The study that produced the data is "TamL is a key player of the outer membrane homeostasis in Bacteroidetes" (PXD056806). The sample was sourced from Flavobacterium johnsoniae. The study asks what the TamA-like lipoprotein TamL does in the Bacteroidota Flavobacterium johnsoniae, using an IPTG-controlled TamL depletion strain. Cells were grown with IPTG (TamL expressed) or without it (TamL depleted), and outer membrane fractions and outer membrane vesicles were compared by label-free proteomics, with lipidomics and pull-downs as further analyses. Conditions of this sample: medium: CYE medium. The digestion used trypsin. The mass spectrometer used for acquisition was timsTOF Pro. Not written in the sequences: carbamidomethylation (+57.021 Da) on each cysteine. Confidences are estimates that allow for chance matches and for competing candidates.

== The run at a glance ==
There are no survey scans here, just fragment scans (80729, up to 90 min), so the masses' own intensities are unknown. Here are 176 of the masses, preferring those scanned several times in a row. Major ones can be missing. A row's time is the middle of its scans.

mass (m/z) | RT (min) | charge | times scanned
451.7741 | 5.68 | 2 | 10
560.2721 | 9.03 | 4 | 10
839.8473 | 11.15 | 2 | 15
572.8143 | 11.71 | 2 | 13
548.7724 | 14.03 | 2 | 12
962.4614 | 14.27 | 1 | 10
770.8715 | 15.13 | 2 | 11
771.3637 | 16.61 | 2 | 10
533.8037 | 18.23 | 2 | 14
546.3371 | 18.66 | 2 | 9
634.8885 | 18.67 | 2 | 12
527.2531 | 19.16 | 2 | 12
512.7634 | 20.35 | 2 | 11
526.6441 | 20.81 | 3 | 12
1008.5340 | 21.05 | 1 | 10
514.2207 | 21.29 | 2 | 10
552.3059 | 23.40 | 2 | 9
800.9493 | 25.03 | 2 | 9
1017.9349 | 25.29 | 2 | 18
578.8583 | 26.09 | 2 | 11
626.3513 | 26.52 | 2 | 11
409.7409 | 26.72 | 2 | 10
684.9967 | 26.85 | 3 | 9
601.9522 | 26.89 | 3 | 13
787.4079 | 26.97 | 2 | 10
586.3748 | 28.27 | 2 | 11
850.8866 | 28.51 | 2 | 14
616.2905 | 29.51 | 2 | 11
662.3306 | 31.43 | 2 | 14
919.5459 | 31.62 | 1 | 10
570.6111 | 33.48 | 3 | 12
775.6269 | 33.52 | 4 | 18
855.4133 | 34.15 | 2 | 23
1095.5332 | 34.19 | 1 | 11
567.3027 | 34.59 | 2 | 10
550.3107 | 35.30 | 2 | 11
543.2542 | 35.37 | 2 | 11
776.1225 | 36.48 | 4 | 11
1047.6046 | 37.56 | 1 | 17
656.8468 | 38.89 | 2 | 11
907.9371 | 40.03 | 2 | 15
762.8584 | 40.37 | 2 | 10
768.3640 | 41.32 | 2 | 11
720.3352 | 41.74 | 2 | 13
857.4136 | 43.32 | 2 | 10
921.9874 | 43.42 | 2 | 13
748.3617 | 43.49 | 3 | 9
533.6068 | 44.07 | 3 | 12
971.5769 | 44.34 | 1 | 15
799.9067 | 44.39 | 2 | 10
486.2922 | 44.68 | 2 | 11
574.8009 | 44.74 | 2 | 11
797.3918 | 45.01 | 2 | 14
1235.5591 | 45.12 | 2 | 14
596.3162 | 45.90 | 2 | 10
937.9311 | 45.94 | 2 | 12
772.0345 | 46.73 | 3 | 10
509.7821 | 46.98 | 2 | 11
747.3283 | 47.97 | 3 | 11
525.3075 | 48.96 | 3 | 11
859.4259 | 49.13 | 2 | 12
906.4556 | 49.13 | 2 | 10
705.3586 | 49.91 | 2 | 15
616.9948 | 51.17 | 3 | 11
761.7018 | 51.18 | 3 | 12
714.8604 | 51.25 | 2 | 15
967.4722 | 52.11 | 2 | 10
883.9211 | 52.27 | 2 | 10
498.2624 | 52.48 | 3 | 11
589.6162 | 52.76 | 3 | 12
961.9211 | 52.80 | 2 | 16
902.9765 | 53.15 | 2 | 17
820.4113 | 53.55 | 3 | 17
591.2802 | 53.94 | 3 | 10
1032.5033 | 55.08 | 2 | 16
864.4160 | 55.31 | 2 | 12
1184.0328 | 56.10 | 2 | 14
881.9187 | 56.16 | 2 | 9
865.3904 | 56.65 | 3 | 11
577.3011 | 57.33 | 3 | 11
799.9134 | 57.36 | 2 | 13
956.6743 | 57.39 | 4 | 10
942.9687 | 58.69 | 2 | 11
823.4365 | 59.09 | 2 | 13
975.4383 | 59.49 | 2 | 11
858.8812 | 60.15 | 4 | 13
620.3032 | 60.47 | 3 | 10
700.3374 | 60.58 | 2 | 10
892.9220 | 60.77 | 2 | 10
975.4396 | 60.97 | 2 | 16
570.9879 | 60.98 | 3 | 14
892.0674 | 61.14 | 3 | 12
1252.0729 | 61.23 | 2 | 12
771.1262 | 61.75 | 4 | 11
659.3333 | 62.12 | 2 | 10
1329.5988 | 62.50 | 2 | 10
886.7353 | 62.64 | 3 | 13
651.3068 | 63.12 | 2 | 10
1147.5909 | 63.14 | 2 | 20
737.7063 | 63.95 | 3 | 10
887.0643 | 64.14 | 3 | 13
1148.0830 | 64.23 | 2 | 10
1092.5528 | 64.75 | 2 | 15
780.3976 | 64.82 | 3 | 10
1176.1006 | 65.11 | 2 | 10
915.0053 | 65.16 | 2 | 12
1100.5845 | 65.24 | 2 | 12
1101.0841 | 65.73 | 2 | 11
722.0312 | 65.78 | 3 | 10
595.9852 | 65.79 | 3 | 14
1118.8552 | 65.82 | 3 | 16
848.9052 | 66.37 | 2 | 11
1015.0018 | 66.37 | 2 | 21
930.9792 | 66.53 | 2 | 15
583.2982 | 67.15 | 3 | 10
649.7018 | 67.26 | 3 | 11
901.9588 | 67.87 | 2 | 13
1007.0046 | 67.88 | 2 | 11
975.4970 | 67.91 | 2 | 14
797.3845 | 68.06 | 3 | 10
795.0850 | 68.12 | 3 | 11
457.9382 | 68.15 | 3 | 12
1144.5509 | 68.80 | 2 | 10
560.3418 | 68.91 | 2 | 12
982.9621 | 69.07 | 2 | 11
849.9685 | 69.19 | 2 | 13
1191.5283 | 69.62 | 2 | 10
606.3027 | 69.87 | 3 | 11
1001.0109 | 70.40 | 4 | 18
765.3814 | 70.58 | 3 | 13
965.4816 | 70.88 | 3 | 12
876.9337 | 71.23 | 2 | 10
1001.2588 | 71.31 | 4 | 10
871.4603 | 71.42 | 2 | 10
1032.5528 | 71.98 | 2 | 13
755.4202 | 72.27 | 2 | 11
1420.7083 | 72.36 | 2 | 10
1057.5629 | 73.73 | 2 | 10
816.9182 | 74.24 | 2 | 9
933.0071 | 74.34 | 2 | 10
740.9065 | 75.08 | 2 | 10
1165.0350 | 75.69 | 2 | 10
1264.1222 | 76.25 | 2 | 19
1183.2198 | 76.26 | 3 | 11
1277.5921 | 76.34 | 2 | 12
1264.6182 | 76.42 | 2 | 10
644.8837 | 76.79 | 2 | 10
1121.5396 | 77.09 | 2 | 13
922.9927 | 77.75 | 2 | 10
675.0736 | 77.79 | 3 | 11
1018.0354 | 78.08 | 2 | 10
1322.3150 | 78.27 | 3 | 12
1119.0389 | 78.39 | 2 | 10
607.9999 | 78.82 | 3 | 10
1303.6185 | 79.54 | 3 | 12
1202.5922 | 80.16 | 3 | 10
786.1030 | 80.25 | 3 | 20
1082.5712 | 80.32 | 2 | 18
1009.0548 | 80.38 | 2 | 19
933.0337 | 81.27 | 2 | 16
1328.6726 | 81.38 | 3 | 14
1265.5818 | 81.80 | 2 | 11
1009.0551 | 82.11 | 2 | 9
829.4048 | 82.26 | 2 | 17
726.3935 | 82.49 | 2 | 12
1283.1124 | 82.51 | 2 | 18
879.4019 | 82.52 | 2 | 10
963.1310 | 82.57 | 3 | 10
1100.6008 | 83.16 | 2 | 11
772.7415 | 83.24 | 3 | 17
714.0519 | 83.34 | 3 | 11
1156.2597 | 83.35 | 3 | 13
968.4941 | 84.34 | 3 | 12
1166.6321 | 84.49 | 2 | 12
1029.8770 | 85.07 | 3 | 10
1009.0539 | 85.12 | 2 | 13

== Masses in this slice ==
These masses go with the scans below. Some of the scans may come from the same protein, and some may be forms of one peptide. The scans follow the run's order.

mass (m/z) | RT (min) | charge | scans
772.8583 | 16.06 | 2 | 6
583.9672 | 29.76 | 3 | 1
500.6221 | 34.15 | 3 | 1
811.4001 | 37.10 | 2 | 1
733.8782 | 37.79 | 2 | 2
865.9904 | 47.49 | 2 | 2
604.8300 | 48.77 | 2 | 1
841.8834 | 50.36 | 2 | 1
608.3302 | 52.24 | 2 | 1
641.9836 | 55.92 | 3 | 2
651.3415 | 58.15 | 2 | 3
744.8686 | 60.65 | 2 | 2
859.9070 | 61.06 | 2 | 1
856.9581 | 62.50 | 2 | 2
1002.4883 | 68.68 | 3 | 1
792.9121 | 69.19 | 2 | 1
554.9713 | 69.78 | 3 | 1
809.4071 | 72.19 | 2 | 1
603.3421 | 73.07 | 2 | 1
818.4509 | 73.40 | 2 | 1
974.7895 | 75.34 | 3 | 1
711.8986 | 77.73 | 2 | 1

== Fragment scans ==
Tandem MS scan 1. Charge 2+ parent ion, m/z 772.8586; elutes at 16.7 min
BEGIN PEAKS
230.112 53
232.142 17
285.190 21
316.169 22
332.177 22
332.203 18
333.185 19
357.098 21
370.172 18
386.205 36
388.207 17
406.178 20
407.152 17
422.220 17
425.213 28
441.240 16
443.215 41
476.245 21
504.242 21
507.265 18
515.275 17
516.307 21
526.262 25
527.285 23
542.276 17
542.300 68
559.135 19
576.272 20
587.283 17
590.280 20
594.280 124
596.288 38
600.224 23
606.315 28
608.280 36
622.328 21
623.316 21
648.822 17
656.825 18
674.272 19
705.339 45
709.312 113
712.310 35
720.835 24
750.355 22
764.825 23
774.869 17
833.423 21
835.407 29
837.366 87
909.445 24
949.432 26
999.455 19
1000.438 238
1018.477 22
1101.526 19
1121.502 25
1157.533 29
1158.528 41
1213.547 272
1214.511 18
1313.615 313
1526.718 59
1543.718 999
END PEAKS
Annotated peaks: -
Assignment: no confident match

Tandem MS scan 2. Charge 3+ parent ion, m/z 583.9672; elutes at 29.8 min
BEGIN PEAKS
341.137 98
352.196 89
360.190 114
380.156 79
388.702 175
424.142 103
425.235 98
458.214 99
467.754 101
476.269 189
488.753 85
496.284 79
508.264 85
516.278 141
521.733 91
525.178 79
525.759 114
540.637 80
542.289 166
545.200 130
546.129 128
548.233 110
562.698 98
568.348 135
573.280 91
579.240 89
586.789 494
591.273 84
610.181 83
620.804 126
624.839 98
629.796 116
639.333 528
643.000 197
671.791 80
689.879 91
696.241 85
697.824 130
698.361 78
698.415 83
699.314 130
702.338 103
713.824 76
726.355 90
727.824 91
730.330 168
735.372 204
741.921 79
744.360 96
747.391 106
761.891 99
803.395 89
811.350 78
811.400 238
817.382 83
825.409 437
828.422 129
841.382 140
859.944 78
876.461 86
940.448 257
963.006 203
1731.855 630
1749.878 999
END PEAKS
Annotated peaks: y4 (476.269), y5 +Y (639.333), y6 +W (825.409), y7 +D (940.448), y11++ (697.824), y13++ +VK (811.400), b5 (568.348), b11++ (702.338), b12-NH3++ (744.360), parent (1749.878)
Assignment: KVKPDQNDWYETVK
Estimated confidence: 0.99

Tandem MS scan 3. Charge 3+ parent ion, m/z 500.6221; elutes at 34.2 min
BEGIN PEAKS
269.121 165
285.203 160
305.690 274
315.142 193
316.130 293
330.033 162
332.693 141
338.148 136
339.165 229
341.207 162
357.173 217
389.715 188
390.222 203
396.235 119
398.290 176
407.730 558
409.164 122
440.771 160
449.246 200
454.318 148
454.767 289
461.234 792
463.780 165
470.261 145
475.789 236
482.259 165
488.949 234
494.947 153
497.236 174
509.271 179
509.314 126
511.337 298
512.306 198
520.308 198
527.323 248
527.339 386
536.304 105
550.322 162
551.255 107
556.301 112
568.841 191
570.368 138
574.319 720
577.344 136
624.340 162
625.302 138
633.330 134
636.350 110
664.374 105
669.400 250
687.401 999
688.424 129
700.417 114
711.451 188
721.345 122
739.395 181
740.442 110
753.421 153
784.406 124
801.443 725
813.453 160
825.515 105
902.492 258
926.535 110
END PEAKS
Annotated peaks: y4 (461.234), y5 +L (574.319), y6 +L (687.401), y7 +N (801.443), y8 +T (902.492), b2 +RK (285.203), b3 +L (398.290), b4 +E (527.323), b7 +ATN (813.453), b8 +L (926.535), b8++ (463.780), b9++ +L (520.308), b10++ +N (577.344), y5-H2O (556.301), y6-H2O (669.400), y7-NH3 (784.406), b4-H2O (509.314), b6-H2O++ (341.207), b8-H2O++ (454.767), parent-NH3+++ (494.947), internal-LNE-H2O (339.165), internal-LNE (357.173), internal-LLNE (470.261)
Assignment: RKLEATNLLNEAK
Estimated confidence: 0.99

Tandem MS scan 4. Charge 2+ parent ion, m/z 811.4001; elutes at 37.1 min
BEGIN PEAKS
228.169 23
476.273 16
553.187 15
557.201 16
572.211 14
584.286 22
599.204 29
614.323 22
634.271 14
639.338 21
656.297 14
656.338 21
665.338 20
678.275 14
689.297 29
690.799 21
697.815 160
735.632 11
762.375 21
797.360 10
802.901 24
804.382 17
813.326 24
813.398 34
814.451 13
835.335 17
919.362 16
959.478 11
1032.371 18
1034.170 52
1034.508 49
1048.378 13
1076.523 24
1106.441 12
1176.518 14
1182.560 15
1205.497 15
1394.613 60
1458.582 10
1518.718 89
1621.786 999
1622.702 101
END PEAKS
Compared with scan 2, the neutral mass is about 128.09 Da lighter. The peaks in common include that scan's y4, y5 and y11++.
Annotated peaks: y4 (476.273), y5 +Y (639.338), y9 (1182.560), y11 +PD (1394.613), y11++ (697.815), b2 +VK (228.169), y11-NH3++ (689.297), b6-NH3 (665.338), parent (1621.786)
Assignment: VKPDQNDWYETVK
Estimated confidence: 0.90

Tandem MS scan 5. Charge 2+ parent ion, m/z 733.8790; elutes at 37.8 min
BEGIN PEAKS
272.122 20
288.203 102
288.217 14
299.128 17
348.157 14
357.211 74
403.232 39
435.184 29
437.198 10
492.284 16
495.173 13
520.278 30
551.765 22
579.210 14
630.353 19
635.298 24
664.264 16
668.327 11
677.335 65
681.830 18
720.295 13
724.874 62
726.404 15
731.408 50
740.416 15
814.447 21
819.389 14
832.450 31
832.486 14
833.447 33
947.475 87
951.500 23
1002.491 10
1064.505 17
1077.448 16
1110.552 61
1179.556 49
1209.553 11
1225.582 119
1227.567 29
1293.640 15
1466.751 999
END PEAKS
Annotated peaks: y5 (520.278), y10 (1110.552), b3 +DLK (357.211), b7 (819.389), b8 +K (947.475), y6-H2O (630.353), parent-H2O++ (724.874), parent (1466.751)
Assignment: DLKM[Oxidation]SEVKATNSK
Estimated confidence: 0.40

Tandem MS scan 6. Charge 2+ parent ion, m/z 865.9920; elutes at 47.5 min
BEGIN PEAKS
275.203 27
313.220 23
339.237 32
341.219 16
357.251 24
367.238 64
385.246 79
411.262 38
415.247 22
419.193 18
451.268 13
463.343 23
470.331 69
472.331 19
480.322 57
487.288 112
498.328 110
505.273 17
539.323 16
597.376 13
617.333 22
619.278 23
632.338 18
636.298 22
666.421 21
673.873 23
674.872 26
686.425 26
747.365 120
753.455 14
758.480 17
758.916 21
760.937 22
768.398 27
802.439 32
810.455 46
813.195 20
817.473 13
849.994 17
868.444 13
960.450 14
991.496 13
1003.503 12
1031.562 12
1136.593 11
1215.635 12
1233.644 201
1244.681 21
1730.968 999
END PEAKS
Annotated peaks: y2 +KK (275.203), y4 +PD (487.288), y6 +AK (686.425), y10 (1136.593), y11 +P (1233.644), y11++ (617.333), y12++ +L (673.873), y14++ +IG (758.916), b4 (385.246), b5 +L (498.328), b7 +PA (666.421), b8 +S (753.455), b12 (1244.681), y5-H2O (597.376), y11-H2O (1215.635), b4-H2O (367.238), b5-H2O (480.322), a4 (357.251), a5 (470.331), parent (1730.968), internal-PASY (419.193), internal-PASYEA (619.278)
Assignment: ITIGLPASYEAKPDKK
Estimated confidence: 0.99

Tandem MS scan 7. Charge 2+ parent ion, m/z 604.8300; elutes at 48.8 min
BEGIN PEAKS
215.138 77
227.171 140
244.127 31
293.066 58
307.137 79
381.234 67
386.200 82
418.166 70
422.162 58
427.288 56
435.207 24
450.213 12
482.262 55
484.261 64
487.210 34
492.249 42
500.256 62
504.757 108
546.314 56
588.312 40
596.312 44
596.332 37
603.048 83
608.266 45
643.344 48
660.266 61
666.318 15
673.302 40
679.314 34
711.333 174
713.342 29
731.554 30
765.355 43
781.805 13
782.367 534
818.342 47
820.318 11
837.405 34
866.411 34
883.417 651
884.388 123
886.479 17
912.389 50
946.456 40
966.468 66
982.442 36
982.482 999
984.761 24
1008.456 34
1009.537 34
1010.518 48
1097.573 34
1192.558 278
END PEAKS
Annotated peaks: y4 (450.213), y6 +NF (711.333), y7 +A (782.367), y8 +T (883.417), y9 +V (982.482), b2 +II (227.171), b4 +VT (427.288), y7-NH3 (765.355), parent-NH3++ (596.312), internal-VTAN (386.200)
Assignment: IIVTANFSSEK
Estimated confidence: 0.50
Not ruled out: LIVTANFSSEK (0.50)

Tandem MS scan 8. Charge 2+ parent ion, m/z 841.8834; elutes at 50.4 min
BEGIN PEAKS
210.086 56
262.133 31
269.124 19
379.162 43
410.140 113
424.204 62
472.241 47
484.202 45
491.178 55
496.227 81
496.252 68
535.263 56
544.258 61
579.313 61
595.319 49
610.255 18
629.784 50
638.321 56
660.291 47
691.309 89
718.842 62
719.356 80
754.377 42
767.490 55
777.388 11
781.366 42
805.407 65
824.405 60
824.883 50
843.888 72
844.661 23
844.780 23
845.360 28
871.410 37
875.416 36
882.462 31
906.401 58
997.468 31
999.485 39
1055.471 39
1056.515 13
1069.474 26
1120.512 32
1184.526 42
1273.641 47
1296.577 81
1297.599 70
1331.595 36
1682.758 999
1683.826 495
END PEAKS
Annotated peaks: y7 (882.462), y8 +D (997.468), y10 +LY (1273.641), y11++ +Y (718.842), b3 +MDY (410.140), b10++ (629.784), parent (1682.758)
Assignment: MDYLYDKVETYDK
Estimated confidence: 0.90

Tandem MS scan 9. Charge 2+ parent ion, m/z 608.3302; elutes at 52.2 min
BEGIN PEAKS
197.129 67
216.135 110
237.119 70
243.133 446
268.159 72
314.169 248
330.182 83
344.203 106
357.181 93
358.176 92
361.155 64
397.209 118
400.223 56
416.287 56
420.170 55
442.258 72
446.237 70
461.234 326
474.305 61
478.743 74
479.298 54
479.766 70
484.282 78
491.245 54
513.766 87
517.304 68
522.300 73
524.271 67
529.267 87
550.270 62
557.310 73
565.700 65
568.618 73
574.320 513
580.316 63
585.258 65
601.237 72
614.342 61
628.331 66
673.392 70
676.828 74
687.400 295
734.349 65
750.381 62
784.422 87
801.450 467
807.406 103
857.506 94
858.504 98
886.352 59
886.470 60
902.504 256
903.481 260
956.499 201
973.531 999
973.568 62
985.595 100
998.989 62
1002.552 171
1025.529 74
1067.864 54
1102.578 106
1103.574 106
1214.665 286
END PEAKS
Against scan 3, the neutral mass is about 284.20 Da lighter. Shared peaks include scan 3's y4, y5, y6, y7 and y8. Shifted by that mass: that scan's b7 to 529.267 (b5 here).
Annotated peaks: y4 (461.234), y5 +L (574.320), y6 +L (687.400), y6++ (344.203), y7 +N (801.450), y8 +T (902.504), y9 +A (973.531), y10 +E (1102.578), b2 +LE (243.133), b3 +A (314.169), b5 +TN (529.267), y7-NH3 (784.422), y9-NH3 (956.499), b4-H2O (397.209), y10 M+1 (1103.574)
Assignment: LEATNLLNEAK
Estimated confidence: 0.99

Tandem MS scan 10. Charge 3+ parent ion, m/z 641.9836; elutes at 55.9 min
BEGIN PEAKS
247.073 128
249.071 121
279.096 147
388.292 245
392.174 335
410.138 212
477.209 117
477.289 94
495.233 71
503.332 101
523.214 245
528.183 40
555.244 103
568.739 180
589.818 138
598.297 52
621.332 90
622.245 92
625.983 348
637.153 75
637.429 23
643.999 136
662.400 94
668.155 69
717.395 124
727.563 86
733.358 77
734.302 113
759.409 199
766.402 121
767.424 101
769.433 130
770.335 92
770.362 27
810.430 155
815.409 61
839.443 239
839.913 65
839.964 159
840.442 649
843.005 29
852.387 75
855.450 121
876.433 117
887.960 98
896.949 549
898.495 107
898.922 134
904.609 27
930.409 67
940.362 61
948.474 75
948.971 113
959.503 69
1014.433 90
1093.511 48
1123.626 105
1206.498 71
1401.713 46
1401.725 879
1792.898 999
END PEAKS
Against scan 8, this peptide measures about 241.18 Da heavier. The peaks in common include that scan's b3. Moved by the same mass, divided by the ion's charge: scan 8's y7 to 1123.626 (y9 here), y11++ to 839.443 (y13++ here).
Annotated peaks: y3 +KLK (388.292), y6 +TYD (767.424), y9 +KVE (1123.626), y11 +YD (1401.725), y13++ +YL (839.443), y14 +D (1792.898), y14++ (896.949), b2 +MD (247.073), b3 +Y (410.138), b4 +L (523.214), y14-H2O++ (887.960), internal-DYLY (555.244)
Assignment: MDYLYDKVETYDKLK
Estimated confidence: 0.99

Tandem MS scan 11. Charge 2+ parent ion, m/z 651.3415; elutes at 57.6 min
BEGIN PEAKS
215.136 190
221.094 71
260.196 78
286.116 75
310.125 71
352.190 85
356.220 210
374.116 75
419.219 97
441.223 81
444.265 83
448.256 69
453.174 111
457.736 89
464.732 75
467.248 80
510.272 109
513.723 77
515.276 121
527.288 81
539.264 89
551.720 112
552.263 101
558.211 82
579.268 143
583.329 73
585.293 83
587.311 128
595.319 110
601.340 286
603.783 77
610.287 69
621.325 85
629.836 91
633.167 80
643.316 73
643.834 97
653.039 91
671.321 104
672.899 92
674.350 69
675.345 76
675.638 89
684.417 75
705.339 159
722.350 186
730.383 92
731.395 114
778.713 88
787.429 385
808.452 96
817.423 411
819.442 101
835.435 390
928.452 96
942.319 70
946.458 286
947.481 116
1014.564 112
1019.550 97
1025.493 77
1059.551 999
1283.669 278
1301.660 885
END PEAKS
Annotated peaks: y5 (601.340), y6 +E (730.383), y7 +S (817.423), y8 +E (946.458), y9 +L (1059.551), b3 +EIL (356.220), y8-H2O (928.452), y8-H2O++ (464.732), b4-H2O (467.248), a2 (215.136)
Assignment: EILESELFGHK
Estimated confidence: 0.99

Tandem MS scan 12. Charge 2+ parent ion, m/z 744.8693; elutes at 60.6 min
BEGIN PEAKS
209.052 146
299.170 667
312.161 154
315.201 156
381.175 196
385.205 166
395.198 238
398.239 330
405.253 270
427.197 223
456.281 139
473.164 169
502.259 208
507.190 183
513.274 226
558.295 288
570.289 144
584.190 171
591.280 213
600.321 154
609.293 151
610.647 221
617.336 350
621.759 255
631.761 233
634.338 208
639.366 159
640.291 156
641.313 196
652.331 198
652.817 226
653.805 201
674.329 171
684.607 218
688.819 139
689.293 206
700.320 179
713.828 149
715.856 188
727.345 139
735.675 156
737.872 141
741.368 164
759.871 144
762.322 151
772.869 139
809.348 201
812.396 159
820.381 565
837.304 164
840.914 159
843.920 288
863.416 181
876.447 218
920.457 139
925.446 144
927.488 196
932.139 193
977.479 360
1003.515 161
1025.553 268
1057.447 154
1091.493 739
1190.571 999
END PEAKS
Annotated peaks: y3 +PAK (315.201), y5 +EN (558.295), y7 +FD (820.381), y10 +DGV (1091.493), y11 +V (1190.571), y12++ +L (652.331), b3 +NAL (299.170), b4 +V (398.239), b5 +D (513.274), b6 +G (570.289), internal-LVDG (385.205)
Assignment: NALVDGVFDENPAK
Estimated confidence: 0.99

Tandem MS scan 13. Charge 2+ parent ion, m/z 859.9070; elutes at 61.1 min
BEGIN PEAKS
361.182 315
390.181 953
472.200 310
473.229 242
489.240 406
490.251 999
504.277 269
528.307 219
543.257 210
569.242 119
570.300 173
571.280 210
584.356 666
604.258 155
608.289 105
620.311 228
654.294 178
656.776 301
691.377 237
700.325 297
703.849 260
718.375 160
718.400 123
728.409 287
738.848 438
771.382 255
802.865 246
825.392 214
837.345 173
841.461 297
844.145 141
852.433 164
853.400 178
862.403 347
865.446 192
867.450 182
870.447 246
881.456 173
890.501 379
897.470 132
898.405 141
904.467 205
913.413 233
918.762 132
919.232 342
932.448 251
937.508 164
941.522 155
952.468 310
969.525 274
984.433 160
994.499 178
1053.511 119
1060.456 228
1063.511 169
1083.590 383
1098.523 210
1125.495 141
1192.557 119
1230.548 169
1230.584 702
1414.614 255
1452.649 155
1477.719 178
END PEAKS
Annotated peaks: y5 (504.277), y7 +VD (718.375), y8 +F (865.446), y9 +S (952.468), y11 +DY (1230.548), y13++ +FV (738.848), b3 +NQF (390.181), b4 +V (489.240), y10-NH3 (1098.523), b7-NH3 (837.345)
Assignment: NQFVDYSFVDNTAAK
Estimated confidence: 0.99

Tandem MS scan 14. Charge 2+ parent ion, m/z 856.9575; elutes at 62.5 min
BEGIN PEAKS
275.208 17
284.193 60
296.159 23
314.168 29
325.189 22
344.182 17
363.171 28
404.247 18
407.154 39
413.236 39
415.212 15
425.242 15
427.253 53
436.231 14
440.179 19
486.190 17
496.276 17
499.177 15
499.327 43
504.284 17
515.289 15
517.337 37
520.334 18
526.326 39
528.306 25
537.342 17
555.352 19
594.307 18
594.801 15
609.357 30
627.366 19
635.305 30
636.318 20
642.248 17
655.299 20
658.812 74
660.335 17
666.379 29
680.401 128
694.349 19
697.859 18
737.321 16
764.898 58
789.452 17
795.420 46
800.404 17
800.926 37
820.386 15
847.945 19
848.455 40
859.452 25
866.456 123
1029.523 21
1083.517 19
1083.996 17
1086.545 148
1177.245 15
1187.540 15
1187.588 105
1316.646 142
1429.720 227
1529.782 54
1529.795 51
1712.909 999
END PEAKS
Annotated peaks: y2 +KK (275.208), y3 +E (404.247), y4 +L (517.337), y5 +Y (680.401), y6 +D (795.420), y7 +A (866.456), y8 +Y (1029.523), y9 +G (1086.545), y10 +T (1187.588), y10++ (594.307), y11 +E (1316.646), y11++ (658.812), y12 +L (1429.720), y13++ +V (764.898), y14++ +A (800.404), b3 +IAV (284.193), b5 +LE (526.326), b6 +T (627.366), y4-H2O (499.327), b6-H2O (609.357), b7-H2O (666.379), parent-H2O++ (847.945), parent-NH3++ (848.455), parent (1712.909), internal-LET (344.182), internal-GYAD (407.154), internal-AVLE (413.236)
Assignment: IAVLETGYADYLEKK
Estimated confidence: 0.99

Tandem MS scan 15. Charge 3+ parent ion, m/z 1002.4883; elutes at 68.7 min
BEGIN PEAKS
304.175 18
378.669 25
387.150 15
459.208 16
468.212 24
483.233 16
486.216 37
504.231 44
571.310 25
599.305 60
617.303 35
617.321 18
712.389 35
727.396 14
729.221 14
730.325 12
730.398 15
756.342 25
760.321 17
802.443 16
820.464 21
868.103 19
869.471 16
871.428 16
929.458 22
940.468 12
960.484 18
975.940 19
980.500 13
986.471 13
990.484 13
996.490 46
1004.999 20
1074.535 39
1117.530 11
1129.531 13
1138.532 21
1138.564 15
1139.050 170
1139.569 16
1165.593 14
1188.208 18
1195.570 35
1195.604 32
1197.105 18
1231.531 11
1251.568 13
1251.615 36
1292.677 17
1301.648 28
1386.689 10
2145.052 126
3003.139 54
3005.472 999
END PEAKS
Annotated peaks: y6 (756.342), y6++ (378.669), y8 +AI (940.468), y10 +AQ (1139.569), y17++ (929.458), y20 +GET (2145.052), y21++ +M (1138.532), y23++ +LL (1251.615), b5 (504.231), b6 +L (617.321), b7 +L (730.398), y21-H2O++ (1129.531), y26-NH3++ (1386.689), b4-H2O (387.150), b5-H2O (486.216), b6-H2O (599.305), b7-H2O (712.389), b19-H2O++ (960.484), parent-H2O+++ (996.490), parent (3005.472)
Assignment: TDSTVLLMGETGTGKEVFAQAIHENSNR
Estimated confidence: 0.90

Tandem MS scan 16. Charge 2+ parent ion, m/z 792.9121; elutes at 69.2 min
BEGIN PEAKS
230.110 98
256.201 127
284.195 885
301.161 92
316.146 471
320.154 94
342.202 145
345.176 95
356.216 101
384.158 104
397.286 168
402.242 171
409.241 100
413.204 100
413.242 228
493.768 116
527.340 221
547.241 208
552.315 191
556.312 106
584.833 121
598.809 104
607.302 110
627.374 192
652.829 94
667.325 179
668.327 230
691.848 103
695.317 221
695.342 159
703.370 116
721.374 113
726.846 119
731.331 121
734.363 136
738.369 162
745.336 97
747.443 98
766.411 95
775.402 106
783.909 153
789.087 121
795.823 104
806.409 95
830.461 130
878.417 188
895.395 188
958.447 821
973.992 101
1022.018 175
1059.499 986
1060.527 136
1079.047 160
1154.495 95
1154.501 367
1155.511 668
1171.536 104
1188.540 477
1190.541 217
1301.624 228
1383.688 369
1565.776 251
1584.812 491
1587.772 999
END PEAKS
Relative to scan 14, the neutral mass is about 128.09 Da lighter. The peaks in common include that scan's b3 and b6. Shifted by that mass: that scan's y6 to 667.325 (y5 here), y7 to 738.369 (y6 here), y9 to 958.447 (y8 here), y10 to 1059.499 (y9 here), y11 to 1188.540 (y10 here).
Annotated peaks: y5 (667.325), y6 +A (738.369), y8 +GY (958.447), y9 +T (1059.499), y10 +E (1188.540), y11 +L (1301.624), b3 +IAV (284.195), b4 +L (397.286), b6 +ET (627.374), y10-NH3 (1171.536), y12-NH3 (1383.688), y12-H2O++ (691.848), a3 (256.201), parent-H2O++ (783.909), parent (1584.812), internal-VLE (342.202), internal-AVLE (413.242)
Assignment: IAVLETGYADYLEK
Estimated confidence: 0.90

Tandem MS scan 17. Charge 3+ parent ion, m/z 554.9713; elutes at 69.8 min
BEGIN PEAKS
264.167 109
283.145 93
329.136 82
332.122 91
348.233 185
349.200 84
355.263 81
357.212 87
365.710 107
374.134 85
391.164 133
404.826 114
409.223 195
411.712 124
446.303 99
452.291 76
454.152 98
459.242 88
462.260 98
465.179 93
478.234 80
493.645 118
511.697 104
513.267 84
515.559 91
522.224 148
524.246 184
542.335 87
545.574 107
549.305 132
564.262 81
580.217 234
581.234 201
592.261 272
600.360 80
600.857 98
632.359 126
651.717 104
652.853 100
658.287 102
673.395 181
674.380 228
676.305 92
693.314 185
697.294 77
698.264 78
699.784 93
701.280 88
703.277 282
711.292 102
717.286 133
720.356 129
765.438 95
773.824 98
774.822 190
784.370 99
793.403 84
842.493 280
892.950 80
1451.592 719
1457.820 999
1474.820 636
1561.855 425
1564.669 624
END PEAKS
Annotated peaks: y4 (446.303), y6 +AD (632.359), y8 +IP (842.493), y10++ +LK (542.335), y12++ +FD (673.395), y13 +E (1474.820), y14 +S (1561.855), b5 (580.217), b6 +L (693.314), b8-NH3++ (459.242), parent-NH3+++ (549.305), internal-DLK (357.212)
Assignment: TSEFDLKIPADVISK
Estimated confidence: 0.99

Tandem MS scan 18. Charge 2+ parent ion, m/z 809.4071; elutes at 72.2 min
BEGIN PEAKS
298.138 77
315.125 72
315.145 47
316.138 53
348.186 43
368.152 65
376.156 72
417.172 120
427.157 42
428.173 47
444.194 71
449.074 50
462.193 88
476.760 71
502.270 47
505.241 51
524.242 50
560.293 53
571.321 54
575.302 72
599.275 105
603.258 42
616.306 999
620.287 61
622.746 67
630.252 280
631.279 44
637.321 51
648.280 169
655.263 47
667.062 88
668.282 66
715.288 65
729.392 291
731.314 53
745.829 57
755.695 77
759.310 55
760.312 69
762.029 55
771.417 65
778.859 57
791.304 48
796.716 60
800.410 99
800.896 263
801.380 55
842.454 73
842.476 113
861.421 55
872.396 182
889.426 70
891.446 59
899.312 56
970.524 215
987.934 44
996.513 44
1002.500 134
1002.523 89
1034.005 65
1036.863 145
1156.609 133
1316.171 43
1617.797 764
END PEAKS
Annotated peaks: y4 (348.186), y7 +GPN (616.306), y8 +I (729.392), y9 +L (842.476), y10 +Q (970.524), y11 +W (1156.609), b3 +QGE (315.125), b4 +F (462.193), b5 +W (648.280), b7 +QL (889.426), b8 +I (1002.500), y7-NH3 (599.275), y10-H2O++ (476.760), b4-H2O (444.194), b6-NH3 (759.310), b7-NH3 (872.396), a7 (861.421), parent-H2O++ (800.410), parent-NH3++ (800.896), parent (1617.797), internal-WQ (315.145)
Assignment: QGEFWQLIGPNGSGK
Estimated confidence: 0.99

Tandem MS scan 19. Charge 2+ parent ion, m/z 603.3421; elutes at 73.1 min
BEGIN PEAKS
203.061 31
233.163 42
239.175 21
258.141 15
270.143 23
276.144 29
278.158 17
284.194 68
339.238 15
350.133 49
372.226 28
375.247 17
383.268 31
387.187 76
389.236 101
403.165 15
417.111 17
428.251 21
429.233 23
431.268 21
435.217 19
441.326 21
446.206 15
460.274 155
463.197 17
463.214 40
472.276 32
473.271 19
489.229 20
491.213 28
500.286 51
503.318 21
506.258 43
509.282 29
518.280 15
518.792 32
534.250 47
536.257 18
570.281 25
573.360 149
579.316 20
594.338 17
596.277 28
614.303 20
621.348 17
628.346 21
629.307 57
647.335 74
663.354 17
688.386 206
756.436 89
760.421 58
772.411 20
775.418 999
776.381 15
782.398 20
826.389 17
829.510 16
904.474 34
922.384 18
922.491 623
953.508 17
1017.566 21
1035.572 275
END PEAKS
Annotated peaks: y3 +IEK (389.236), y4 +A (460.274), y5 +I (573.360), y6 +D (688.386), y7 +S (775.418), y8 +F (922.491), y9 +L (1035.572), y9++ (518.280), b3 +GIL (284.194), b4 +F (431.268), y2-H2O (258.141), y8-H2O (904.474), y9-H2O (1017.566), y9-H2O++ (509.282), b5-H2O (500.286), parent-H2O++ (594.338), internal-FSD (350.133), internal-SDIA (387.187)
Assignment: GILFSDIAIEK
Estimated confidence: 0.99

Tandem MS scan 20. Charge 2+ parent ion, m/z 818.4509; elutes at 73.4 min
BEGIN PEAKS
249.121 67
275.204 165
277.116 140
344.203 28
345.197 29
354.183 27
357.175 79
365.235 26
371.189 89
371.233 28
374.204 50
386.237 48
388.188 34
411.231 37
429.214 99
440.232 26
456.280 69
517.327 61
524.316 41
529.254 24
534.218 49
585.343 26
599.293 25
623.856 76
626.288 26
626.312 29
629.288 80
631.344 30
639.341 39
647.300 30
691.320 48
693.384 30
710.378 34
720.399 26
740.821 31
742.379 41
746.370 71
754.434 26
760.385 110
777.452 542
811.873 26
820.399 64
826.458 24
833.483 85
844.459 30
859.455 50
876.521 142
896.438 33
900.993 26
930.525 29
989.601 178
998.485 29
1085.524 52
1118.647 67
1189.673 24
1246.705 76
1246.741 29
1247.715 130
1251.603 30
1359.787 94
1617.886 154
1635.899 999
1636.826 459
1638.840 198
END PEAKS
Annotated peaks: y2 +KK (275.204), y4 +IE (517.327), y6 +PY (777.452), y7 +V (876.521), y8 +L (989.601), y9 +E (1118.647), y10 +A (1189.673), y11 +G (1246.705), y11++ (623.856), y12 +I (1359.787), b2 +EF (277.116), b6 (647.300), b7 +L (760.385), b8 +V (859.455), y3-H2O (386.237), b4-H2O (429.214), b6-H2O (629.288), b7-H2O (742.379), a2 (249.121), parent (1635.899), internal-IGAE (371.189), internal-PYI (374.204), internal-PYIEK (631.344)
Assignment: EFIGAELVPYIEKK
Estimated confidence: 0.99

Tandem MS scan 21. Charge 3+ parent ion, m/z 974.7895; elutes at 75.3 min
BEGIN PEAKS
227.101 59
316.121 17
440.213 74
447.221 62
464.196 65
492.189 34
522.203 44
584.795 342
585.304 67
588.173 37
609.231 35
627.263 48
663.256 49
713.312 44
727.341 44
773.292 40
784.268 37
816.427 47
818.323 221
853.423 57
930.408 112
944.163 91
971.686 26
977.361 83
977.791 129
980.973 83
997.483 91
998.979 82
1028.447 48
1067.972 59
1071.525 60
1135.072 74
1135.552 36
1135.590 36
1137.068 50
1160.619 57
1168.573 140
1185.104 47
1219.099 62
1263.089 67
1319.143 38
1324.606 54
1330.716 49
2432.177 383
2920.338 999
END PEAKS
Annotated peaks: y4 (447.221), y10 (1071.525), y11 +P (1168.573), y11++ (584.795), y20++ (1135.072), y21 +Y (2432.177), b7 (930.408), b18-H2O++ (1067.972), a3 (316.121)
Assignment: DNNFYYIPNSHFEIPEGDIPLNGEK
Estimated confidence: 0.90

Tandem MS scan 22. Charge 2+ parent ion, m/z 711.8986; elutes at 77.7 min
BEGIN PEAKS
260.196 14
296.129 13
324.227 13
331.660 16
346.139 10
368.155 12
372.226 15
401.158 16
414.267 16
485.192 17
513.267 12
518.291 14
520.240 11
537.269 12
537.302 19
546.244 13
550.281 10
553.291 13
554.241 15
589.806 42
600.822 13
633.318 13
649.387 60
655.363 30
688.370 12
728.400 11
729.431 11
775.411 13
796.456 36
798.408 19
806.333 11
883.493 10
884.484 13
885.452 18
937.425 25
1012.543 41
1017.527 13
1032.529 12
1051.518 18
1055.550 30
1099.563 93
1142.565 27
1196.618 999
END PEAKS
Annotated peaks: y2 +LK (260.196), y5 +IFE (649.387), y6 +F (796.456), y7 +S (883.493), y8 +E (1012.543), y9 +S (1099.563), y9++ (550.281), y10 +P (1196.618), y11++ +L (655.363), b3 +ILP (324.227), y4-H2O (518.291), y10-H2O++ (589.806), internal-FIFE (537.269)
Assignment: ILPSESFIFELK
Estimated confidence: 0.99

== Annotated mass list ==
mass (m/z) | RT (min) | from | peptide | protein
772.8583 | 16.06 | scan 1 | unlabelled | -
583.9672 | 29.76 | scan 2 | KVKPDQNDWYETVK | Candidate alpha-glycosidase Glycoside hydrolase family 13 (A5FGP4)
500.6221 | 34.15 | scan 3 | RKLEATNLLNEAK | DUF2892 domain-containing protein (A0A1M7DX48)
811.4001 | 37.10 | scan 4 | VKPDQNDWYETVK | Candidate alpha-glycosidase Glycoside hydrolase family 13 (A5FGP4)
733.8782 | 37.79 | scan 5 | DLKM[Oxidation]SEVKATNSK (only a guess) | a variant or close relative of Candidate alpha-glycosidase Glycoside hydrolase family 13 (A5FGP4), if the peptide is right
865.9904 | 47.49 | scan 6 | ITIGLPASYEAKPDKK | Esterase (A5FLR2)
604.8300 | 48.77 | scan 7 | IIVTANFSSEK (I or L uncertain) | Candidate alpha-glycosidase Glycoside hydrolase family 13 (A5FGP4)
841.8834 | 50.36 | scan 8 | MDYLYDKVETYDK | Candidate alpha-glycosidase Glycoside hydrolase family 13 (A5FGP4)
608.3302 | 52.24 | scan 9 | LEATNLLNEAK | DUF2892 domain-containing protein (A0A1M7DX48)
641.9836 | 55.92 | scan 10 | MDYLYDKVETYDKLK | Candidate alpha-glycosidase Glycoside hydrolase family 13 (A5FGP4)
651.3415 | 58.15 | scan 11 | EILESELFGHK | DNA-binding transcriptional response regulator, NtrC family, contains REC, AAA-type ATPase, and a Fis-type DNA-binding domains (A0A1M5U5K0)
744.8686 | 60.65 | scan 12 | NALVDGVFDENPAK | Candidate alpha-glycosidase Glycoside hydrolase family 13 (A5FGP4)
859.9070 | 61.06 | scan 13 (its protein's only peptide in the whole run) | NQFVDYSFVDNTAAK | IrrE N-terminal-like domain-containing protein (A5FLG1) (rests on one peptide)
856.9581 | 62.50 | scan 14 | IAVLETGYADYLEKK | Esterase (A5FLR2)
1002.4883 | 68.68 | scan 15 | TDSTVLLMGETGTGKEVFAQAIHENSNR | DNA-binding transcriptional response regulator, NtrC family, contains REC, AAA-type ATPase, and a Fis-type DNA-binding domains (A0A1M5U5K0)
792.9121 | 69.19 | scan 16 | IAVLETGYADYLEK | Esterase (A5FLR2)
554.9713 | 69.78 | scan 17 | TSEFDLKIPADVISK | Candidate alpha-glycosidase Glycoside hydrolase family 13 (A5FGP4)
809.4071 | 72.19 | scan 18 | QGEFWQLIGPNGSGK | ABC transporter related (A5FGL8)
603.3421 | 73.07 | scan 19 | GILFSDIAIEK | ABC transporter related (A5FGL8)
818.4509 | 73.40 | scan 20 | EFIGAELVPYIEKK | Esterase (A5FLR2)
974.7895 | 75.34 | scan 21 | DNNFYYIPNSHFEIPEGDIPLNGEK | Candidate alpha-glycosidase Glycoside hydrolase family 13 (A5FGP4)
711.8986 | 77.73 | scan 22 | ILPSESFIFELK | Candidate alpha-glycosidase Glycoside hydrolase family 13 (A5FGP4)

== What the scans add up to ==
- Scans 2, 4, 7, 8, 10, 12, 17, 21 and 22: 9 peptides of Candidate alpha-glycosidase Glycoside hydrolase family 13 (Fjoh_2593, A5FGP4). These scans cover residues 186-224, 232-245, 352-366, 538-563 and 598-609 of its 610 residues. Scan 5 may belong here too.
- Scans 3 and 9: 2 peptides of DUF2892 domain-containing protein (SAMN05444388_10382, A0A1M7DX48). These scans cover residues 137-149 of its 171 residues.
- Scans 6, 14, 16 and 20: 4 peptides of Esterase (Fjoh_0827, A5FLR2). These scans cover residues 39-54, 121-134 and 269-283 of its 388 residues.
- Scans 11 and 15: 2 peptides of DNA-binding transcriptional response regulator, NtrC family, contains REC, AAA-type ATPase, and a Fis-type DNA-binding domains (SAMN05444388_11310, A0A1M5U5K0). These scans cover residues 163-190 and 206-216 of its 447 residues.
- Scans 18 and 19: 2 peptides of ABC transporter related (Fjoh_2622, A5FGL8). These scans cover residues 38-48 and 207-221 of its 413 residues.